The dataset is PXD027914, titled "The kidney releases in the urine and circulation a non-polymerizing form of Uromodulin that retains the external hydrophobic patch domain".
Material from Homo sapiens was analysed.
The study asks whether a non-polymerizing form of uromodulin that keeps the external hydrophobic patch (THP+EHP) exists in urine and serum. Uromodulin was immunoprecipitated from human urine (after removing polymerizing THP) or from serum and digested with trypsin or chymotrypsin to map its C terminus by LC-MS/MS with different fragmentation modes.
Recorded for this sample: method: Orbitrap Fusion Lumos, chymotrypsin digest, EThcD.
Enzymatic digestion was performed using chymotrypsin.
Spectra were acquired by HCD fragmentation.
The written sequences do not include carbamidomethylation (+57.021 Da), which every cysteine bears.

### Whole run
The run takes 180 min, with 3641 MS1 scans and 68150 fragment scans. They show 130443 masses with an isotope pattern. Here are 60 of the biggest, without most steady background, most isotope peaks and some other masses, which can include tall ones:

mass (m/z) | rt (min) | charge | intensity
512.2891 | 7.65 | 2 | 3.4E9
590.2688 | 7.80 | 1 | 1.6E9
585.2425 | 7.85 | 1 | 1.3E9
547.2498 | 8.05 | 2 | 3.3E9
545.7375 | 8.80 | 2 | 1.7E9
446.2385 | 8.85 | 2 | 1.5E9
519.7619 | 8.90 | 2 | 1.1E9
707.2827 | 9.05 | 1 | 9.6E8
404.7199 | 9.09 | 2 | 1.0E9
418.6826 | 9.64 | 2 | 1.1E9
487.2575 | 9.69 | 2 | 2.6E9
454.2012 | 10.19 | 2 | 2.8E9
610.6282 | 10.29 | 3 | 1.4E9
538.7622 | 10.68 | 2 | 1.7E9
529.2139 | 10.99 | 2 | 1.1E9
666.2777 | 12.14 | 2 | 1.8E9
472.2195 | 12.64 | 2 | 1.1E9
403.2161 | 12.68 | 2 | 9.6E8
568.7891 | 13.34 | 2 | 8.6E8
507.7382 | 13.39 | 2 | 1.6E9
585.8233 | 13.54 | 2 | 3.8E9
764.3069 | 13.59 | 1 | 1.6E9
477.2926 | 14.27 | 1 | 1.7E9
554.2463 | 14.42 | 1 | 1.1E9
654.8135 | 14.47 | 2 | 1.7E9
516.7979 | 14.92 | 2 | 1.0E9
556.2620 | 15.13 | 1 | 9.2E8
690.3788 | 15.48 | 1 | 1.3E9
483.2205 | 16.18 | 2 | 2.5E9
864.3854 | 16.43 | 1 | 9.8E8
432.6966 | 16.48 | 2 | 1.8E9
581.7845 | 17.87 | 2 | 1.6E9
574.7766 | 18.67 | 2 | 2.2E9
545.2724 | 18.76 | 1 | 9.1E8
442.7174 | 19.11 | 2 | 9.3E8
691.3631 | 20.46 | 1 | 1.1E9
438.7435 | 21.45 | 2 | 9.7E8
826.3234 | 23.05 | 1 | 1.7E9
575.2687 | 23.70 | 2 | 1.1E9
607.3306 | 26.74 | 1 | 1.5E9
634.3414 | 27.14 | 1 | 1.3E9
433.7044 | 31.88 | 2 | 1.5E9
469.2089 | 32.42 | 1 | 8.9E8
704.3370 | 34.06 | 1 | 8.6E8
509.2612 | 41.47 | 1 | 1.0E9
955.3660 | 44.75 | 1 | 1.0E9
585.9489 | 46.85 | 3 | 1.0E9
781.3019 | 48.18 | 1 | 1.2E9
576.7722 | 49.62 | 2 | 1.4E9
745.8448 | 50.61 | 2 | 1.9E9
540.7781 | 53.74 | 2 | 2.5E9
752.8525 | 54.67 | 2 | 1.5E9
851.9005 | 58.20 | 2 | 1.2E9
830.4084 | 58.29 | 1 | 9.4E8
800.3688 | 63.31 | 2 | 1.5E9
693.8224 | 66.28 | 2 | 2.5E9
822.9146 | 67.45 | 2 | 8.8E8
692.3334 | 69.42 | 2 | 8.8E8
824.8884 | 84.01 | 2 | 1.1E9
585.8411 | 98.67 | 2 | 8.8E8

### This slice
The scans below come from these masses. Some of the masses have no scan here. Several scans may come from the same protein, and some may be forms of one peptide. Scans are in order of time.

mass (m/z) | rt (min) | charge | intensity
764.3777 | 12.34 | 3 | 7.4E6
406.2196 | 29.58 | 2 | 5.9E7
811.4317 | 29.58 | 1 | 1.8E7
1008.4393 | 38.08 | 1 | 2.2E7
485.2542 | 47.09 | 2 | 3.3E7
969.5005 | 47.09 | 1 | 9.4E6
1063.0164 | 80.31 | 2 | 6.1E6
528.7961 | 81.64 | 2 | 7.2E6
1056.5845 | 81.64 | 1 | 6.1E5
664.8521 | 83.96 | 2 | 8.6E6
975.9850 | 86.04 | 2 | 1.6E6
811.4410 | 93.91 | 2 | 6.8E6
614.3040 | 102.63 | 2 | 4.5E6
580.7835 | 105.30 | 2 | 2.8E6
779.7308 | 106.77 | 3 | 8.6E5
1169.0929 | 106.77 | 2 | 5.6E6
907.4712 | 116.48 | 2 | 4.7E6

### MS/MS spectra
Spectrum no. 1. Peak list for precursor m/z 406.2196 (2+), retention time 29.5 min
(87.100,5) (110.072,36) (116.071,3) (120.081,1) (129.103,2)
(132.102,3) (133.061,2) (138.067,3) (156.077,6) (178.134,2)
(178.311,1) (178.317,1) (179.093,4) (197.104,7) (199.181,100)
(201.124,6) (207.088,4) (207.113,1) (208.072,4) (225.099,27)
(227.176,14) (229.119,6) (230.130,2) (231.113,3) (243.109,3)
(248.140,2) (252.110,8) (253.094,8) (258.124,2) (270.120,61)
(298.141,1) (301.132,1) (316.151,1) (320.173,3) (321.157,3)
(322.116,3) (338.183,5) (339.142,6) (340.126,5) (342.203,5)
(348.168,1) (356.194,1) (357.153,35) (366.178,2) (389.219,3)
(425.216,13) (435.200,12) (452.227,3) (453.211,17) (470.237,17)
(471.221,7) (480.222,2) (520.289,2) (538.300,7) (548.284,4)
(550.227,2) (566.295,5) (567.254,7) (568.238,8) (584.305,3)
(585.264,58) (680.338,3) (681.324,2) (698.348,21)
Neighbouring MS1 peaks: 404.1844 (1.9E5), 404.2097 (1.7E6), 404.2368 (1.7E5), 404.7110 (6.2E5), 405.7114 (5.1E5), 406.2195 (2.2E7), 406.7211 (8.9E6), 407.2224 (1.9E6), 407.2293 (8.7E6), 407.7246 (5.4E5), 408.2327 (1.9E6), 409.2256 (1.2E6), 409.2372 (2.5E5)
Ion assignments: 133.061 is y1 +N | 270.120 is y2 +H | 357.153 is y3 +S | 470.237 is y4 +L | 585.264 is y5 +D | 698.348 is y6 +L | 227.176 is b2 +LL | 342.203 is b3 +D | 252.110 is y2-H2O | 253.094 is y2-NH3 | 339.142 is y3-H2O | 340.126 is y3-NH3 | 452.227 is y4-H2O | 453.211 is y4-NH3 | 567.254 is y5-H2O | 568.238 is y5-NH3 | 680.338 is y6-H2O | 681.324 is y6-NH3 | 199.181 is a2 | 197.104 is SH-CO internal | 201.124 is LS internal | 207.088 is SH-H2O internal | 225.099 is SH internal | 229.119 is LD internal | 298.141 is DLS-H2O internal | 316.151 is DLS internal | 320.173 is LSH-H2O internal | 338.183 is LSH internal | 110.072 is imm(H)
Putative IDs:
  LLDLSHN 90%

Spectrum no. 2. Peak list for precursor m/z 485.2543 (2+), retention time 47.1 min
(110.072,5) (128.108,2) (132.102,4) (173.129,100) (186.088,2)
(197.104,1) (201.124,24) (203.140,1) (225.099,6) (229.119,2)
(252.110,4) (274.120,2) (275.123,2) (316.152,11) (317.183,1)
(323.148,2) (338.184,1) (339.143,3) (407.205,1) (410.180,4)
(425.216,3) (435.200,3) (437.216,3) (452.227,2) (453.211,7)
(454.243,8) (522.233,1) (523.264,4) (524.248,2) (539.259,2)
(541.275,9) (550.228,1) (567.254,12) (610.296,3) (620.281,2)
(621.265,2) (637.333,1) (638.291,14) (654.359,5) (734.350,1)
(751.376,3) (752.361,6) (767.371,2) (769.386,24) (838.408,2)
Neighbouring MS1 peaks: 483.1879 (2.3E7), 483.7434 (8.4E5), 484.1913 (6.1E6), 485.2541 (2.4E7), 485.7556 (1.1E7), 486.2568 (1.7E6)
Ion assignments: 132.102 is y1 +L | 203.140 is y2 +A | 654.359 is y6 | 769.386 is y7 +D | 201.124 is b2 +SL | 316.152 is b3 +D | 453.211 is b4 +H | 567.254 is b5 +N | 767.371 is b7 +LS | 838.408 is b8 +A | 637.333 is y6-NH3 | 751.376 is y7-H2O | 752.361 is y7-NH3 | 435.200 is b4-H2O | 550.228 is b5-NH3 | 275.123 is b5-H2O²⁺ | 173.129 is a2 | 425.216 is a4 | 539.259 is a5 | 229.119 is LD internal | 252.110 is HN internal | 452.227 is HNLS internal | 110.072 is imm(H)
Putative IDs:
  SLDHNLSAL 45%
  SDLHNLSAL 30%
  none of these 25%

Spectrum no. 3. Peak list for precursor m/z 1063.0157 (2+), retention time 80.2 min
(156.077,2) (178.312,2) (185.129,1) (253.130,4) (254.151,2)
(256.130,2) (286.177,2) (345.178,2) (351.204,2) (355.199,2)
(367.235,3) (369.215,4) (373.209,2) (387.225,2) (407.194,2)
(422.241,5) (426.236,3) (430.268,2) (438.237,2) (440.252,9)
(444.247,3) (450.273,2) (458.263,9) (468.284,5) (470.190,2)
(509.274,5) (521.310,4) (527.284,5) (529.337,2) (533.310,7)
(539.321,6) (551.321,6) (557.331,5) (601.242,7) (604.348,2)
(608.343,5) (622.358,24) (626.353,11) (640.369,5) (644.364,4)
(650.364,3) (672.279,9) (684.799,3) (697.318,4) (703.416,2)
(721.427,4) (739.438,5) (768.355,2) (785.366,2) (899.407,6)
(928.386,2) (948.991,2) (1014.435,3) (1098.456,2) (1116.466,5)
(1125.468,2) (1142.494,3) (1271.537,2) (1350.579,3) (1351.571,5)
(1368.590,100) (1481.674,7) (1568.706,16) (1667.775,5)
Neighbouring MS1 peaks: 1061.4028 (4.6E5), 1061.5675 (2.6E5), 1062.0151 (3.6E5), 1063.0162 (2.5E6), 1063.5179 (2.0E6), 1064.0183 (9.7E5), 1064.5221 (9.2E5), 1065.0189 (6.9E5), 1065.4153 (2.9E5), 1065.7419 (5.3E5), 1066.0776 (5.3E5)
Ion assignments: 156.077 is y1 +H | 253.130 is y2 +P | 601.242 is y5 +CTS | 672.279 is y6 +A | 785.366 is y7 +I | 899.407 is y8 +N | 1014.435 is y9 +D | 1142.494 is y10 +Q | 1271.537 is y11 +E | 1368.590 is y12 +P | 684.799 is y12²⁺ | 1481.674 is y13 +I | 1568.706 is y14 +S | 1667.775 is y15 +V | 185.129 is b2 +AL | 286.177 is b3 +T | 387.225 is b4 +T | 458.263 is b5 +A | 557.331 is b6 +V | 644.364 is b7 +S | 1125.468 is y10-NH3 | 1350.579 is y12-H2O | 1351.571 is y12-NH3 | 369.215 is b4-H2O | 440.252 is b5-H2O | 539.321 is b6-H2O | 626.353 is b7-H2O | 739.438 is b8-H2O | 430.268 is a5 | 529.337 is a6 | 373.209 is TTAV internal | 470.190 is PEQD internal | 697.318 is PEQDNI internal
Putative IDs:
  ALTTAVSIPEQDNIACTSPH 99%
From: Immunoglobulin superfamily containing leucine-rich repeat protein (ISLR, O14498)

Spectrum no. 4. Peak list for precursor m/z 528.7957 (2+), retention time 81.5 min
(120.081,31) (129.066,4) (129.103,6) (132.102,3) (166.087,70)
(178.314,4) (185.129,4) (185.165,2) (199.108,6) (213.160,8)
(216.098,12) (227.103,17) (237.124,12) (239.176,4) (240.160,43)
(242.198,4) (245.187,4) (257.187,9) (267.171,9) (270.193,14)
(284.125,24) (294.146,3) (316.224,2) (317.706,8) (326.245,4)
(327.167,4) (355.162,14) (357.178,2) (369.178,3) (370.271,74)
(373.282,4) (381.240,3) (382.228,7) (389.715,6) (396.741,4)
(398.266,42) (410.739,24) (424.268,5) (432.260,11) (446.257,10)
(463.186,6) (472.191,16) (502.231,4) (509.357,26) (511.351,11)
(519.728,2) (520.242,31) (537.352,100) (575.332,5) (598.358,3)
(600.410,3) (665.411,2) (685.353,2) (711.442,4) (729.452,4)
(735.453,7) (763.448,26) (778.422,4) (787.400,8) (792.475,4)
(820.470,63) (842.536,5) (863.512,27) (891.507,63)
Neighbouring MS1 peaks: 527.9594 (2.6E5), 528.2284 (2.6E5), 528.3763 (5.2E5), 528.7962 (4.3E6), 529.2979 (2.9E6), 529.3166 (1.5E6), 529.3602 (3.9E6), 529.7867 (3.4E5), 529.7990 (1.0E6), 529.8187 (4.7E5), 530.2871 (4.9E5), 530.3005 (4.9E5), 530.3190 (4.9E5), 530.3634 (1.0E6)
Ion assignments: 166.087 is y1 +F | 237.124 is y2 +A | 294.146 is y3 +G | 520.242 is y5 +PE | 787.400 is y8 +PGL | 270.193 is b2 +RL | 424.268 is b4 +PG | 537.352 is b5 +L | 317.706 is b6²⁺ +P | 763.448 is b7 +E | 382.228 is b7²⁺ | 820.470 is b8 +G | 410.739 is b8²⁺ | 891.507 is b9 +A | 446.257 is b9²⁺ | 502.231 is y5-H2O | 242.198 is a2 | 509.357 is a5 | 735.453 is a7 | 792.475 is a8 | 863.512 is a9 | 129.066 is GA internal | 199.108 is PE-CO internal | 227.103 is PE internal | 284.125 is PEG internal | 355.162 is PEGA internal | 120.081 is imm(F)
Putative IDs:
  RLPGLPEGAF 99%
From: Immunoglobulin superfamily containing leucine-rich repeat protein (ISLR, O14498)

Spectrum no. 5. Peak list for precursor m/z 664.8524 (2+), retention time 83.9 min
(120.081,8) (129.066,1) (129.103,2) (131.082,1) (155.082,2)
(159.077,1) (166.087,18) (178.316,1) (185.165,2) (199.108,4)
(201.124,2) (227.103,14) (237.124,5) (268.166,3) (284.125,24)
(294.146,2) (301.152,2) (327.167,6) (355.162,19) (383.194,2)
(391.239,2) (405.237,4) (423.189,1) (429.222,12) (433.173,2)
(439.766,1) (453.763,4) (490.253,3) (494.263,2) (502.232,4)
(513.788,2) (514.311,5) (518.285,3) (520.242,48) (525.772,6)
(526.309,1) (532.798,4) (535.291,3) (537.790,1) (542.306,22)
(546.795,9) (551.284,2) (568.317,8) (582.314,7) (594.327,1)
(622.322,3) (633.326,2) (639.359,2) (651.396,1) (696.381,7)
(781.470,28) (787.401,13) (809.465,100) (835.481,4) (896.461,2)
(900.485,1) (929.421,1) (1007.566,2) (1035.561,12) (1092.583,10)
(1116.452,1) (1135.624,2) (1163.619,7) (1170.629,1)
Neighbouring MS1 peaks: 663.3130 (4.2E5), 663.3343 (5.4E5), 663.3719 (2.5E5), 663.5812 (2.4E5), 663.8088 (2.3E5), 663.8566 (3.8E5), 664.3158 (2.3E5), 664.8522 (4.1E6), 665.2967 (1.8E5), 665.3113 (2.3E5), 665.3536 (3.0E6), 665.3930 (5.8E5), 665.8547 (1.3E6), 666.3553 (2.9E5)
Relative to scan 4, the neutral mass is about 272.11 Da heavier. The peaks in common include scan 4's y1, y2, y3, y5 and y8. Shifted by that mass, divided by the ion's charge: scan 4's b2 to 542.306 (b5 here), b4 to 696.381 (b7 here), b5 to 809.465 (b8 here), b6²⁺ to 453.763 (b9²⁺ here), b7 to 1035.561 (b10 here).
Ion assignments: 166.087 is y1 +F | 237.124 is y2 +A | 294.146 is y3 +G | 423.189 is y4 +E | 520.242 is y5 +P | 633.326 is y6 +L | 787.401 is y8 +PG | 900.485 is y9 +L | 1170.629 is y11 +NR | 159.077 is b2 +SA | 429.222 is b4 +NR | 542.306 is b5 +L | 639.359 is b6 +P | 696.381 is b7 +G | 809.465 is b8 +L | 405.237 is b8²⁺ | 453.763 is b9²⁺ +P | 1035.561 is b10 +E | 518.285 is b10²⁺ | 1092.583 is b11 +G | 546.795 is b11²⁺ | 1163.619 is b12 +A | 582.314 is b12²⁺ | 502.232 is y5-H2O | 537.790 is b11-H2O²⁺ | 131.082 is a2 | 514.311 is a5 | 781.470 is a8 | 1007.566 is a10 | 1135.624 is a12 | 129.066 is GA internal | 155.082 is PG internal | 199.108 is PE-CO internal | 227.103 is PE internal | 268.166 is LPG internal | 284.125 is PEG internal | 355.162 is PEGA internal | 494.263 is PGLPE internal | 551.284 is PGLPEG internal | 120.081 is imm(F)
Putative IDs:
  SANRLPGLPEGAF 99%
From: Immunoglobulin superfamily containing leucine-rich repeat protein (ISLR, O14498)

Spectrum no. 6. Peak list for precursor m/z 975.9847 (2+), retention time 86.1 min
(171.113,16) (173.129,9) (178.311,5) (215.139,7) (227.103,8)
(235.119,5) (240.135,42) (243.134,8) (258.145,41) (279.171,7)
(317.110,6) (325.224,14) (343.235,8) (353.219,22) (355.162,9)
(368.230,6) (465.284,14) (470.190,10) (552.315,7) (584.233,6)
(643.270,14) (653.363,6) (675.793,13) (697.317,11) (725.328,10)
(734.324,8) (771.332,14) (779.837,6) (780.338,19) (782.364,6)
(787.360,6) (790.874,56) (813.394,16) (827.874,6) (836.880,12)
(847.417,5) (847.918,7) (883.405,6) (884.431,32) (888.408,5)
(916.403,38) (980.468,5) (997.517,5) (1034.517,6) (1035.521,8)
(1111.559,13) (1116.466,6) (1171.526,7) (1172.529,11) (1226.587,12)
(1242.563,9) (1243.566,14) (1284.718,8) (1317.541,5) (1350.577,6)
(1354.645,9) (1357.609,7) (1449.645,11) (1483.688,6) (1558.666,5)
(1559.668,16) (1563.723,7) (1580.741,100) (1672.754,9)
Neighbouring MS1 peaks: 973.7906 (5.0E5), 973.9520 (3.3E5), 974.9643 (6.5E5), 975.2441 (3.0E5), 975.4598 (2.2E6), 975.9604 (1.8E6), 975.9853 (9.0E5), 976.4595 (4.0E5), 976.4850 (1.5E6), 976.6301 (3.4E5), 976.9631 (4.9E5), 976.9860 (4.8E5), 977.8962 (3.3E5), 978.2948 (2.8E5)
Ion assignments: 368.230 is y3 +HVL | 465.284 is y4 +P | 552.315 is y5 +S | 653.363 is y6 +T | 813.394 is y7 +C | 884.431 is y8 +A | 997.517 is y9 +I | 1111.559 is y10 +N | 1226.587 is y11 +D | 1354.645 is y12 +Q | 1483.688 is y13 +E | 1580.741 is y14 +P | 790.874 is y14²⁺ | 847.417 is y15²⁺ +I | 171.113 is b2 +AV | 258.145 is b3 +S | 1563.723 is y14-NH3 | 782.364 is y14-NH3²⁺ | 240.135 is b3-H2O | 353.219 is b4-H2O | 227.103 is PE internal | 235.119 is PH internal | 355.162 is PEQ internal | 470.190 is PEQD internal | 584.233 is PEQDN internal | 697.317 is PEQDNI internal | 847.918 is y15²⁺ isotope
Putative IDs:
  AVSIPEQDNIACTSPHVL 99%
From: Immunoglobulin superfamily containing leucine-rich repeat protein (ISLR, O14498)

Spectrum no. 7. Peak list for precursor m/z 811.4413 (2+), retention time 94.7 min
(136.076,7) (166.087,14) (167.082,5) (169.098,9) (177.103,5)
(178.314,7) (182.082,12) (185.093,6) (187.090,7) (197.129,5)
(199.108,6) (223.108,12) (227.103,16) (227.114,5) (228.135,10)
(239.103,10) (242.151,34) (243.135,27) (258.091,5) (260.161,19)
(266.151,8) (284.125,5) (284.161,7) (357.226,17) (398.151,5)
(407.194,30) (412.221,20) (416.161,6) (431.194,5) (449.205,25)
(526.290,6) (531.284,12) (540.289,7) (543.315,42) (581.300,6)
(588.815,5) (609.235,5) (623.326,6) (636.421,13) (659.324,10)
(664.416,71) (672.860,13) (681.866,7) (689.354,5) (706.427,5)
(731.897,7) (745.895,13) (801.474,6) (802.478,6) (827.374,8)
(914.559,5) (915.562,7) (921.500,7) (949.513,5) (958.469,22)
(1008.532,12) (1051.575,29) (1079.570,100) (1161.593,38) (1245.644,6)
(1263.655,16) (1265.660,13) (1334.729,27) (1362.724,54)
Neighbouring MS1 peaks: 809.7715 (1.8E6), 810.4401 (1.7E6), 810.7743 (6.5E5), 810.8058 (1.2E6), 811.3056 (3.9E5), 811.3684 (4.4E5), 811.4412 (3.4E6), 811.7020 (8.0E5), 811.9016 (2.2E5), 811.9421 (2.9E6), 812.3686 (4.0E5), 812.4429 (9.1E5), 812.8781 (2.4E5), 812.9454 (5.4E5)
Ion assignments: 260.161 is y2 +QL | 543.315 is y5 +PSV | 958.469 is y9 | 1265.660 is y12 +PPL | 357.226 is b3 +SRL | 664.416 is b6 +PPL | 921.500 is b8 +PC | 1008.532 is b9 +S | 1079.570 is b10 +A | 540.289 is b10²⁺ | 588.815 is b11²⁺ +P | 1263.655 is b12 +S | 1362.724 is b13 +V | 681.866 is b13²⁺ | 745.895 is b14²⁺ +Q | 242.151 is y2-H2O | 243.135 is y2-NH3 | 526.290 is y5-NH3 | 227.114 is b2-NH3 | 531.284 is b10-H2O²⁺ | 1245.644 is b12-H2O | 623.326 is b12-H2O²⁺ | 672.860 is b13-H2O²⁺ | 636.421 is a6 | 1051.575 is a10 | 1334.729 is a13 | 167.082 is PS-H2O internal | 169.098 is AP internal | 185.093 is PS internal | 228.135 is VQ internal | 258.091 is PC internal | 266.151 is PSV-H2O internal | 284.161 is PSV internal | 412.221 is PSVQ internal | 416.161 is PCSA internal
Putative IDs:
  SRLPPLPCSAPSVQL 99%
From: Immunoglobulin superfamily containing leucine-rich repeat protein (ISLR, O14498)

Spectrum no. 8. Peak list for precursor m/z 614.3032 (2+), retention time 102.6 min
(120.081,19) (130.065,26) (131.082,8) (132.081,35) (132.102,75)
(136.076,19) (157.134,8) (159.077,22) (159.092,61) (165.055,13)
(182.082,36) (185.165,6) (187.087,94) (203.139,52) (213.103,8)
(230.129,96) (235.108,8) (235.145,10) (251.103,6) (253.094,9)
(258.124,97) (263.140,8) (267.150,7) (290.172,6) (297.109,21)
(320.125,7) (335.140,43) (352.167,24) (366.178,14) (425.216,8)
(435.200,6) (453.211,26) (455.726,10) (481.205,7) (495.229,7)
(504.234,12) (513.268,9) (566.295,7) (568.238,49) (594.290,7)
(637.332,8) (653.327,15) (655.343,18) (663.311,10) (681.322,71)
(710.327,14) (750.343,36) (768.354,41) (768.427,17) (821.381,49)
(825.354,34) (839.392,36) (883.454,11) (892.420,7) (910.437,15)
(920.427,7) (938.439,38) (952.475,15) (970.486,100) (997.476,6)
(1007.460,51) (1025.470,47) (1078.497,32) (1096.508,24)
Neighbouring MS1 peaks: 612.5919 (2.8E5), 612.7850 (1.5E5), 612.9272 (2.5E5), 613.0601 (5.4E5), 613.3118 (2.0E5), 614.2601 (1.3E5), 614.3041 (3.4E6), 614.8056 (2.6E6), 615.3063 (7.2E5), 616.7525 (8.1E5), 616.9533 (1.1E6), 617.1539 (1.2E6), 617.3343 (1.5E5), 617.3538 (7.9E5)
Ion assignments: 132.102 is y1 +L | 203.139 is y2 +A | 290.172 is y3 +S | 655.343 is y6 +HN(+0.98)L | 768.427 is y7 +L | 883.454 is y8 +D | 970.486 is y9 +S | 258.124 is b2 +AW | 710.327 is b6 | 825.354 is b7 +N(+0.98) | 938.439 is b8 +L | 1025.470 is b9 +S | 1096.508 is b10 +A | 637.332 is y6-H2O | 952.475 is y9-H2O | 920.427 is b8-H2O | 1007.460 is b9-H2O | 504.234 is b9-H2O²⁺ | 1078.497 is b10-H2O | 230.129 is a2 | 997.476 is a9 | 131.082 is SA-CO internal | 159.077 is SA internal | 253.094 is HN(+0.98) internal | 366.178 is DLH internal | 453.211 is SDLH internal | 481.205 is DLHN(+0.98) internal | 159.092 is imm(W)
Putative IDs:
  AWSDLHN(+0.98)LSAL 99%
From: Immunoglobulin superfamily containing leucine-rich repeat protein (ISLR, O14498)

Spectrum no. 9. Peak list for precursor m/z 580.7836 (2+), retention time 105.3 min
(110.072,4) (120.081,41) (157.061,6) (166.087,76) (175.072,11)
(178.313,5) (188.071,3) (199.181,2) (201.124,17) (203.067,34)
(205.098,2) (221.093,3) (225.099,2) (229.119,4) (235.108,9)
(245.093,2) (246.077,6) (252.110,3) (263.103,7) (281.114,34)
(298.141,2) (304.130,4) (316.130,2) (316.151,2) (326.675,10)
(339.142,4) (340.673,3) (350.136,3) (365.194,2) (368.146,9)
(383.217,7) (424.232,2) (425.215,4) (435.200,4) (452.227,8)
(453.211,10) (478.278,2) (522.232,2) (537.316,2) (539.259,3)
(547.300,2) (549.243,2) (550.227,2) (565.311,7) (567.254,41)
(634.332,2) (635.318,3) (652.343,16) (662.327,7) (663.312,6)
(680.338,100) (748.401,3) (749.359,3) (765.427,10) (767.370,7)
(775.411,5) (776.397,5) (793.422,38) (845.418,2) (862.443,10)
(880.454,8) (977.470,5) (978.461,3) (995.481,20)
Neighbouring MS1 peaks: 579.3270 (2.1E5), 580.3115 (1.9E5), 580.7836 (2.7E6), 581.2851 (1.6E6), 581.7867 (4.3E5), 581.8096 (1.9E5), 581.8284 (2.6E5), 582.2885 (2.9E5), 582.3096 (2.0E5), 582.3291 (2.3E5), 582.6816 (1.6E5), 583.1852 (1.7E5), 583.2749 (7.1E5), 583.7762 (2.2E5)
Ion assignments: 166.087 is y1 +F | 281.114 is y2 +D | 368.146 is y3 +S | 845.418 is y7 | 229.119 is b2 +DL | 316.151 is b3 +S | 453.211 is b4 +H | 567.254 is b5 +N | 680.338 is b6 +L | 340.673 is b6²⁺ | 793.422 is b7 +I | 880.454 is b8 +S | 995.481 is b9 +D | 263.103 is y2-H2O | 350.136 is y3-H2O | 298.141 is b3-H2O | 435.200 is b4-H2O | 549.243 is b5-H2O | 550.227 is b5-NH3 | 662.327 is b6-H2O | 663.312 is b6-NH3 | 775.411 is b7-H2O | 776.397 is b7-NH3 | 862.443 is b8-H2O | 977.470 is b9-H2O | 978.461 is b9-NH3 | 201.124 is a2 | 425.215 is a4 | 539.259 is a5 | 652.343 is a6 | 765.427 is a7 | 175.072 is SD-CO internal | 203.067 is SD internal | 225.099 is SH internal | 252.110 is HN internal | 339.142 is SHN internal | 365.194 is HNL internal | 452.227 is LSHN internal | 478.278 is HNLI internal | 110.072 is imm(H) | 120.081 is imm(F)
Putative IDs:
  DLSHNLISDF 99%
From: Immunoglobulin superfamily containing leucine-rich repeat protein (ISLR, O14498)

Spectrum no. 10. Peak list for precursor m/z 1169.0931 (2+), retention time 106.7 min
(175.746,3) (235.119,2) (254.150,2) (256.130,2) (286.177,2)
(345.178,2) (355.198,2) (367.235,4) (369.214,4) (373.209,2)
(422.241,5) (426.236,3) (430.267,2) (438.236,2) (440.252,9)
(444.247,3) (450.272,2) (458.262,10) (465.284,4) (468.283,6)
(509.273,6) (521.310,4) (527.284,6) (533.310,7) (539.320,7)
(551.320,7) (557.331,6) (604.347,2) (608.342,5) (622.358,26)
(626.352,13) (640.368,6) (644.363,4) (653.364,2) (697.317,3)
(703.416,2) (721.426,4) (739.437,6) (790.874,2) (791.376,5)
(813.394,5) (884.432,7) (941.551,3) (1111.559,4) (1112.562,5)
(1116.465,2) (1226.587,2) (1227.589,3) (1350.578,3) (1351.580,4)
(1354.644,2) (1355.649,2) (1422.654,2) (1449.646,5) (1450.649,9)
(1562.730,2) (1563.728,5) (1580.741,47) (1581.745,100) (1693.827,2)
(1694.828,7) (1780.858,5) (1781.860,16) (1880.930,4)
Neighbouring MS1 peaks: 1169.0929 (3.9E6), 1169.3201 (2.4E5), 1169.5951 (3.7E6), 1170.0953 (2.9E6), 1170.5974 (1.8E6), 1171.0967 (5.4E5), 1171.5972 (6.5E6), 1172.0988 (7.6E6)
Compared with scan 3, the neutral mass is about 212.15 Da heavier. Shared peaks include that scan's b3, b5, b6 and b7. Moved by the same mass: that scan's y2 to 465.284 (y4 here), y5 to 813.394 (y7 here), y6 to 884.432 (y8 here), y8 to 1111.559 (y10 here), y9 to 1226.587 (y11 here).
Ion assignments: 465.284 is y4 | 653.364 is y6 +TS | 813.394 is y7 +C | 884.432 is y8 +A | 1111.559 is y10 +NI | 1226.587 is y11 +D | 1354.644 is y12 +Q | 1580.741 is y14 +PE | 790.874 is y14²⁺ | 1693.827 is y15 +I | 1780.858 is y16 +S | 286.177 is b3 +ALT | 458.262 is b5 +TA | 557.331 is b6 +V | 644.363 is b7 +S | 1562.730 is y14-H2O | 1563.728 is y14-NH3 | 369.214 is b4-H2O | 440.252 is b5-H2O | 539.320 is b6-H2O | 626.352 is b7-H2O | 739.437 is b8-H2O | 430.267 is a5 | 373.209 is TTAV internal | 697.317 is PEQDNI internal | 791.376 is y14²⁺ isotope | 1112.562 is y10 isotope | 1227.589 is y11 isotope | 1355.649 is y12 isotope
Putative IDs:
  ALTTAVSIPEQDNIACTSPHVL 99%
From: Immunoglobulin superfamily containing leucine-rich repeat protein (ISLR, O14498)

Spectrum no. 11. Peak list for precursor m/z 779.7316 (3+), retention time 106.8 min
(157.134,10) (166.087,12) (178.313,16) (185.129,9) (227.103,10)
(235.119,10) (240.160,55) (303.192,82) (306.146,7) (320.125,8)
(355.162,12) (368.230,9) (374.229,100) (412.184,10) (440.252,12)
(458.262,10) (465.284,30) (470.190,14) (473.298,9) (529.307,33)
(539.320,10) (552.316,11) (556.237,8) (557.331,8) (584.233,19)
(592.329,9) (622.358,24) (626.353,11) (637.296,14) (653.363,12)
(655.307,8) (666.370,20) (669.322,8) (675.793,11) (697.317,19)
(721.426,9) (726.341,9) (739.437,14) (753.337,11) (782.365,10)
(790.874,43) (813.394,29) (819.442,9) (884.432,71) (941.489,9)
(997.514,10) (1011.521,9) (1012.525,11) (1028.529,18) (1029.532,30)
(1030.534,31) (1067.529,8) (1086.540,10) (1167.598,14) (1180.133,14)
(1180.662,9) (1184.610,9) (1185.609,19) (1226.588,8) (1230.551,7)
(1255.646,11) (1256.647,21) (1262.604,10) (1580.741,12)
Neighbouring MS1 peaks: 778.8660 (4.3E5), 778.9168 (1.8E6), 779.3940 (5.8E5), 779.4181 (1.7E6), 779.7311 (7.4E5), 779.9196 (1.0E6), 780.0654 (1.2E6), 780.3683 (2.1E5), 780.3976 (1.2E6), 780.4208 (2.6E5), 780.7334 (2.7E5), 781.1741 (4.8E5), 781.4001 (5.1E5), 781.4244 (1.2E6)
The same neutral mass as scan 10, in a different charge state and at about the same time. Shared peaks include that scan's b6, y4, y6, y7, y8, y11, y14 and y14²⁺.
Ion assignments: 368.230 is y3 +HVL | 465.284 is y4 +P | 552.316 is y5 +S | 653.363 is y6 +T | 813.394 is y7 +C | 884.432 is y8 +A | 997.514 is y9 +I | 1226.588 is y11 +DN | 1580.741 is y14 +PEQ | 790.874 is y14²⁺ | 185.129 is b2 +AL | 458.262 is b5 +TTA | 557.331 is b6 +V | 782.365 is y14-NH3²⁺ | 440.252 is b5-H2O | 539.320 is b6-H2O | 626.353 is b7-H2O | 739.437 is b8-H2O | 157.134 is a2 | 355.162 is PEQ internal | 470.190 is PEQD internal | 584.233 is PEQDN internal | 697.317 is PEQDNI internal
Putative IDs:
  ALTTAVSIPEQDNIACTSPHVL 99%
From: Immunoglobulin superfamily containing leucine-rich repeat protein (ISLR, O14498)

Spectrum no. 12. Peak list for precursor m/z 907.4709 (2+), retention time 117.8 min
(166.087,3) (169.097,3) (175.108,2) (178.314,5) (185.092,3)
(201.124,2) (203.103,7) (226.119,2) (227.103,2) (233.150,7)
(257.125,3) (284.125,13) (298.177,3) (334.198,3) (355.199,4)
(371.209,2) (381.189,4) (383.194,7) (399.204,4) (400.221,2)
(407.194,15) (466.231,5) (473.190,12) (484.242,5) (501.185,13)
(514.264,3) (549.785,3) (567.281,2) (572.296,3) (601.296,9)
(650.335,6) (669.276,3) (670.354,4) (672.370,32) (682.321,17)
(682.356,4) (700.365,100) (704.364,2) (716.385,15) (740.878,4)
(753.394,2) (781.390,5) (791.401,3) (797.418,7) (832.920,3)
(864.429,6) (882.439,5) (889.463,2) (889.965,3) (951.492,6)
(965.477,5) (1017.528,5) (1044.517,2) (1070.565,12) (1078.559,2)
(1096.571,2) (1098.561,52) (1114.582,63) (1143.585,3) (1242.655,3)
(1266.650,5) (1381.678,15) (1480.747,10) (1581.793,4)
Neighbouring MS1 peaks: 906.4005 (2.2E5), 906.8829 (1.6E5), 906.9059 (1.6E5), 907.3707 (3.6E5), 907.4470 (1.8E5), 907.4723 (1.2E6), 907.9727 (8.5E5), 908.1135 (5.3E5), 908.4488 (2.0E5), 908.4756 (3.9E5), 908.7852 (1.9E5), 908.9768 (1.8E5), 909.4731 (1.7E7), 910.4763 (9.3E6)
Ion assignments: 233.150 is y2 +TL | 334.198 is y3 +T | 716.385 is y7 | 1017.528 is y10 +PGF | 1114.582 is y11 +P | 514.264 is b4 | 601.296 is b5 +S | 700.365 is b6 +V | 797.418 is b7 +P | 951.492 is b9 +PG | 1098.561 is b10 +F | 549.785 is b10²⁺ | 1266.650 is b12 +PA | 1381.678 is b13 +N(+0.98) | 1480.747 is b14 +V | 740.878 is b14²⁺ | 1581.793 is b15 +T | 791.401 is b15²⁺ | 1096.571 is y11-H2O | 682.356 is b6-H2O | 832.920 is b16-H2O²⁺ | 672.370 is a6 | 1070.565 is a10 | 169.097 is PA internal | 175.108 is TT-CO internal | 185.092 is TT-H2O internal | 201.124 is VT internal | 203.103 is TT internal | 284.125 is PAN(+0.98) internal | 383.194 is PAN(+0.98)V internal | 399.204 is PPGF internal | 484.242 is PAN(+0.98)VT internal
Putative IDs:
  RDLESVPPGFPAN(+0.98)VTTL 99%
From: Immunoglobulin superfamily containing leucine-rich repeat protein (ISLR, O14498)

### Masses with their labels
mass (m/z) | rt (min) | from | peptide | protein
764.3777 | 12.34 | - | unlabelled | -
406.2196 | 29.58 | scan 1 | LLDLSHN | -
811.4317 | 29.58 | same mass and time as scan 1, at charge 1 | LLDLSHN | -
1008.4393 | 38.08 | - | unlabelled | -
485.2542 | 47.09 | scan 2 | SLDHNLSAL (only a guess) | -
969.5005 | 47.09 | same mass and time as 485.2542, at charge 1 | SLDHNLSAL (only a guess) | -
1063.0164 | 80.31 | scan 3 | ALTTAVSIPEQDNIACTSPH | ISLR
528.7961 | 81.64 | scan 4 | RLPGLPEGAF | ISLR
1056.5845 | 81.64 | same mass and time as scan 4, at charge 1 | RLPGLPEGAF | ISLR
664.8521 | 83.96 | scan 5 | SANRLPGLPEGAF | ISLR
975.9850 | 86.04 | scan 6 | AVSIPEQDNIACTSPHVL | ISLR
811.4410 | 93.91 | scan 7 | SRLPPLPCSAPSVQL | ISLR
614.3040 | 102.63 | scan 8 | AWSDLHN(+0.98)LSAL | ISLR
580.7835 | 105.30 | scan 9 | DLSHNLISDF | ISLR
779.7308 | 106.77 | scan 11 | ALTTAVSIPEQDNIACTSPHVL | ISLR
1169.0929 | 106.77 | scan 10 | ALTTAVSIPEQDNIACTSPHVL | ISLR
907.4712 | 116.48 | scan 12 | RDLESVPPGFPAN(+0.98)VTTL | ISLR

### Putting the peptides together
- Scans 3, 4, 5, 6, 7, 8, 9, 10, 11 and 12: 9 peptides of Immunoglobulin superfamily containing leucine-rich repeat protein (ISLR, O14498). These scans cover residues 39-55, 58-70, 104-124, 195-216 and 222-236 of its 428 residues.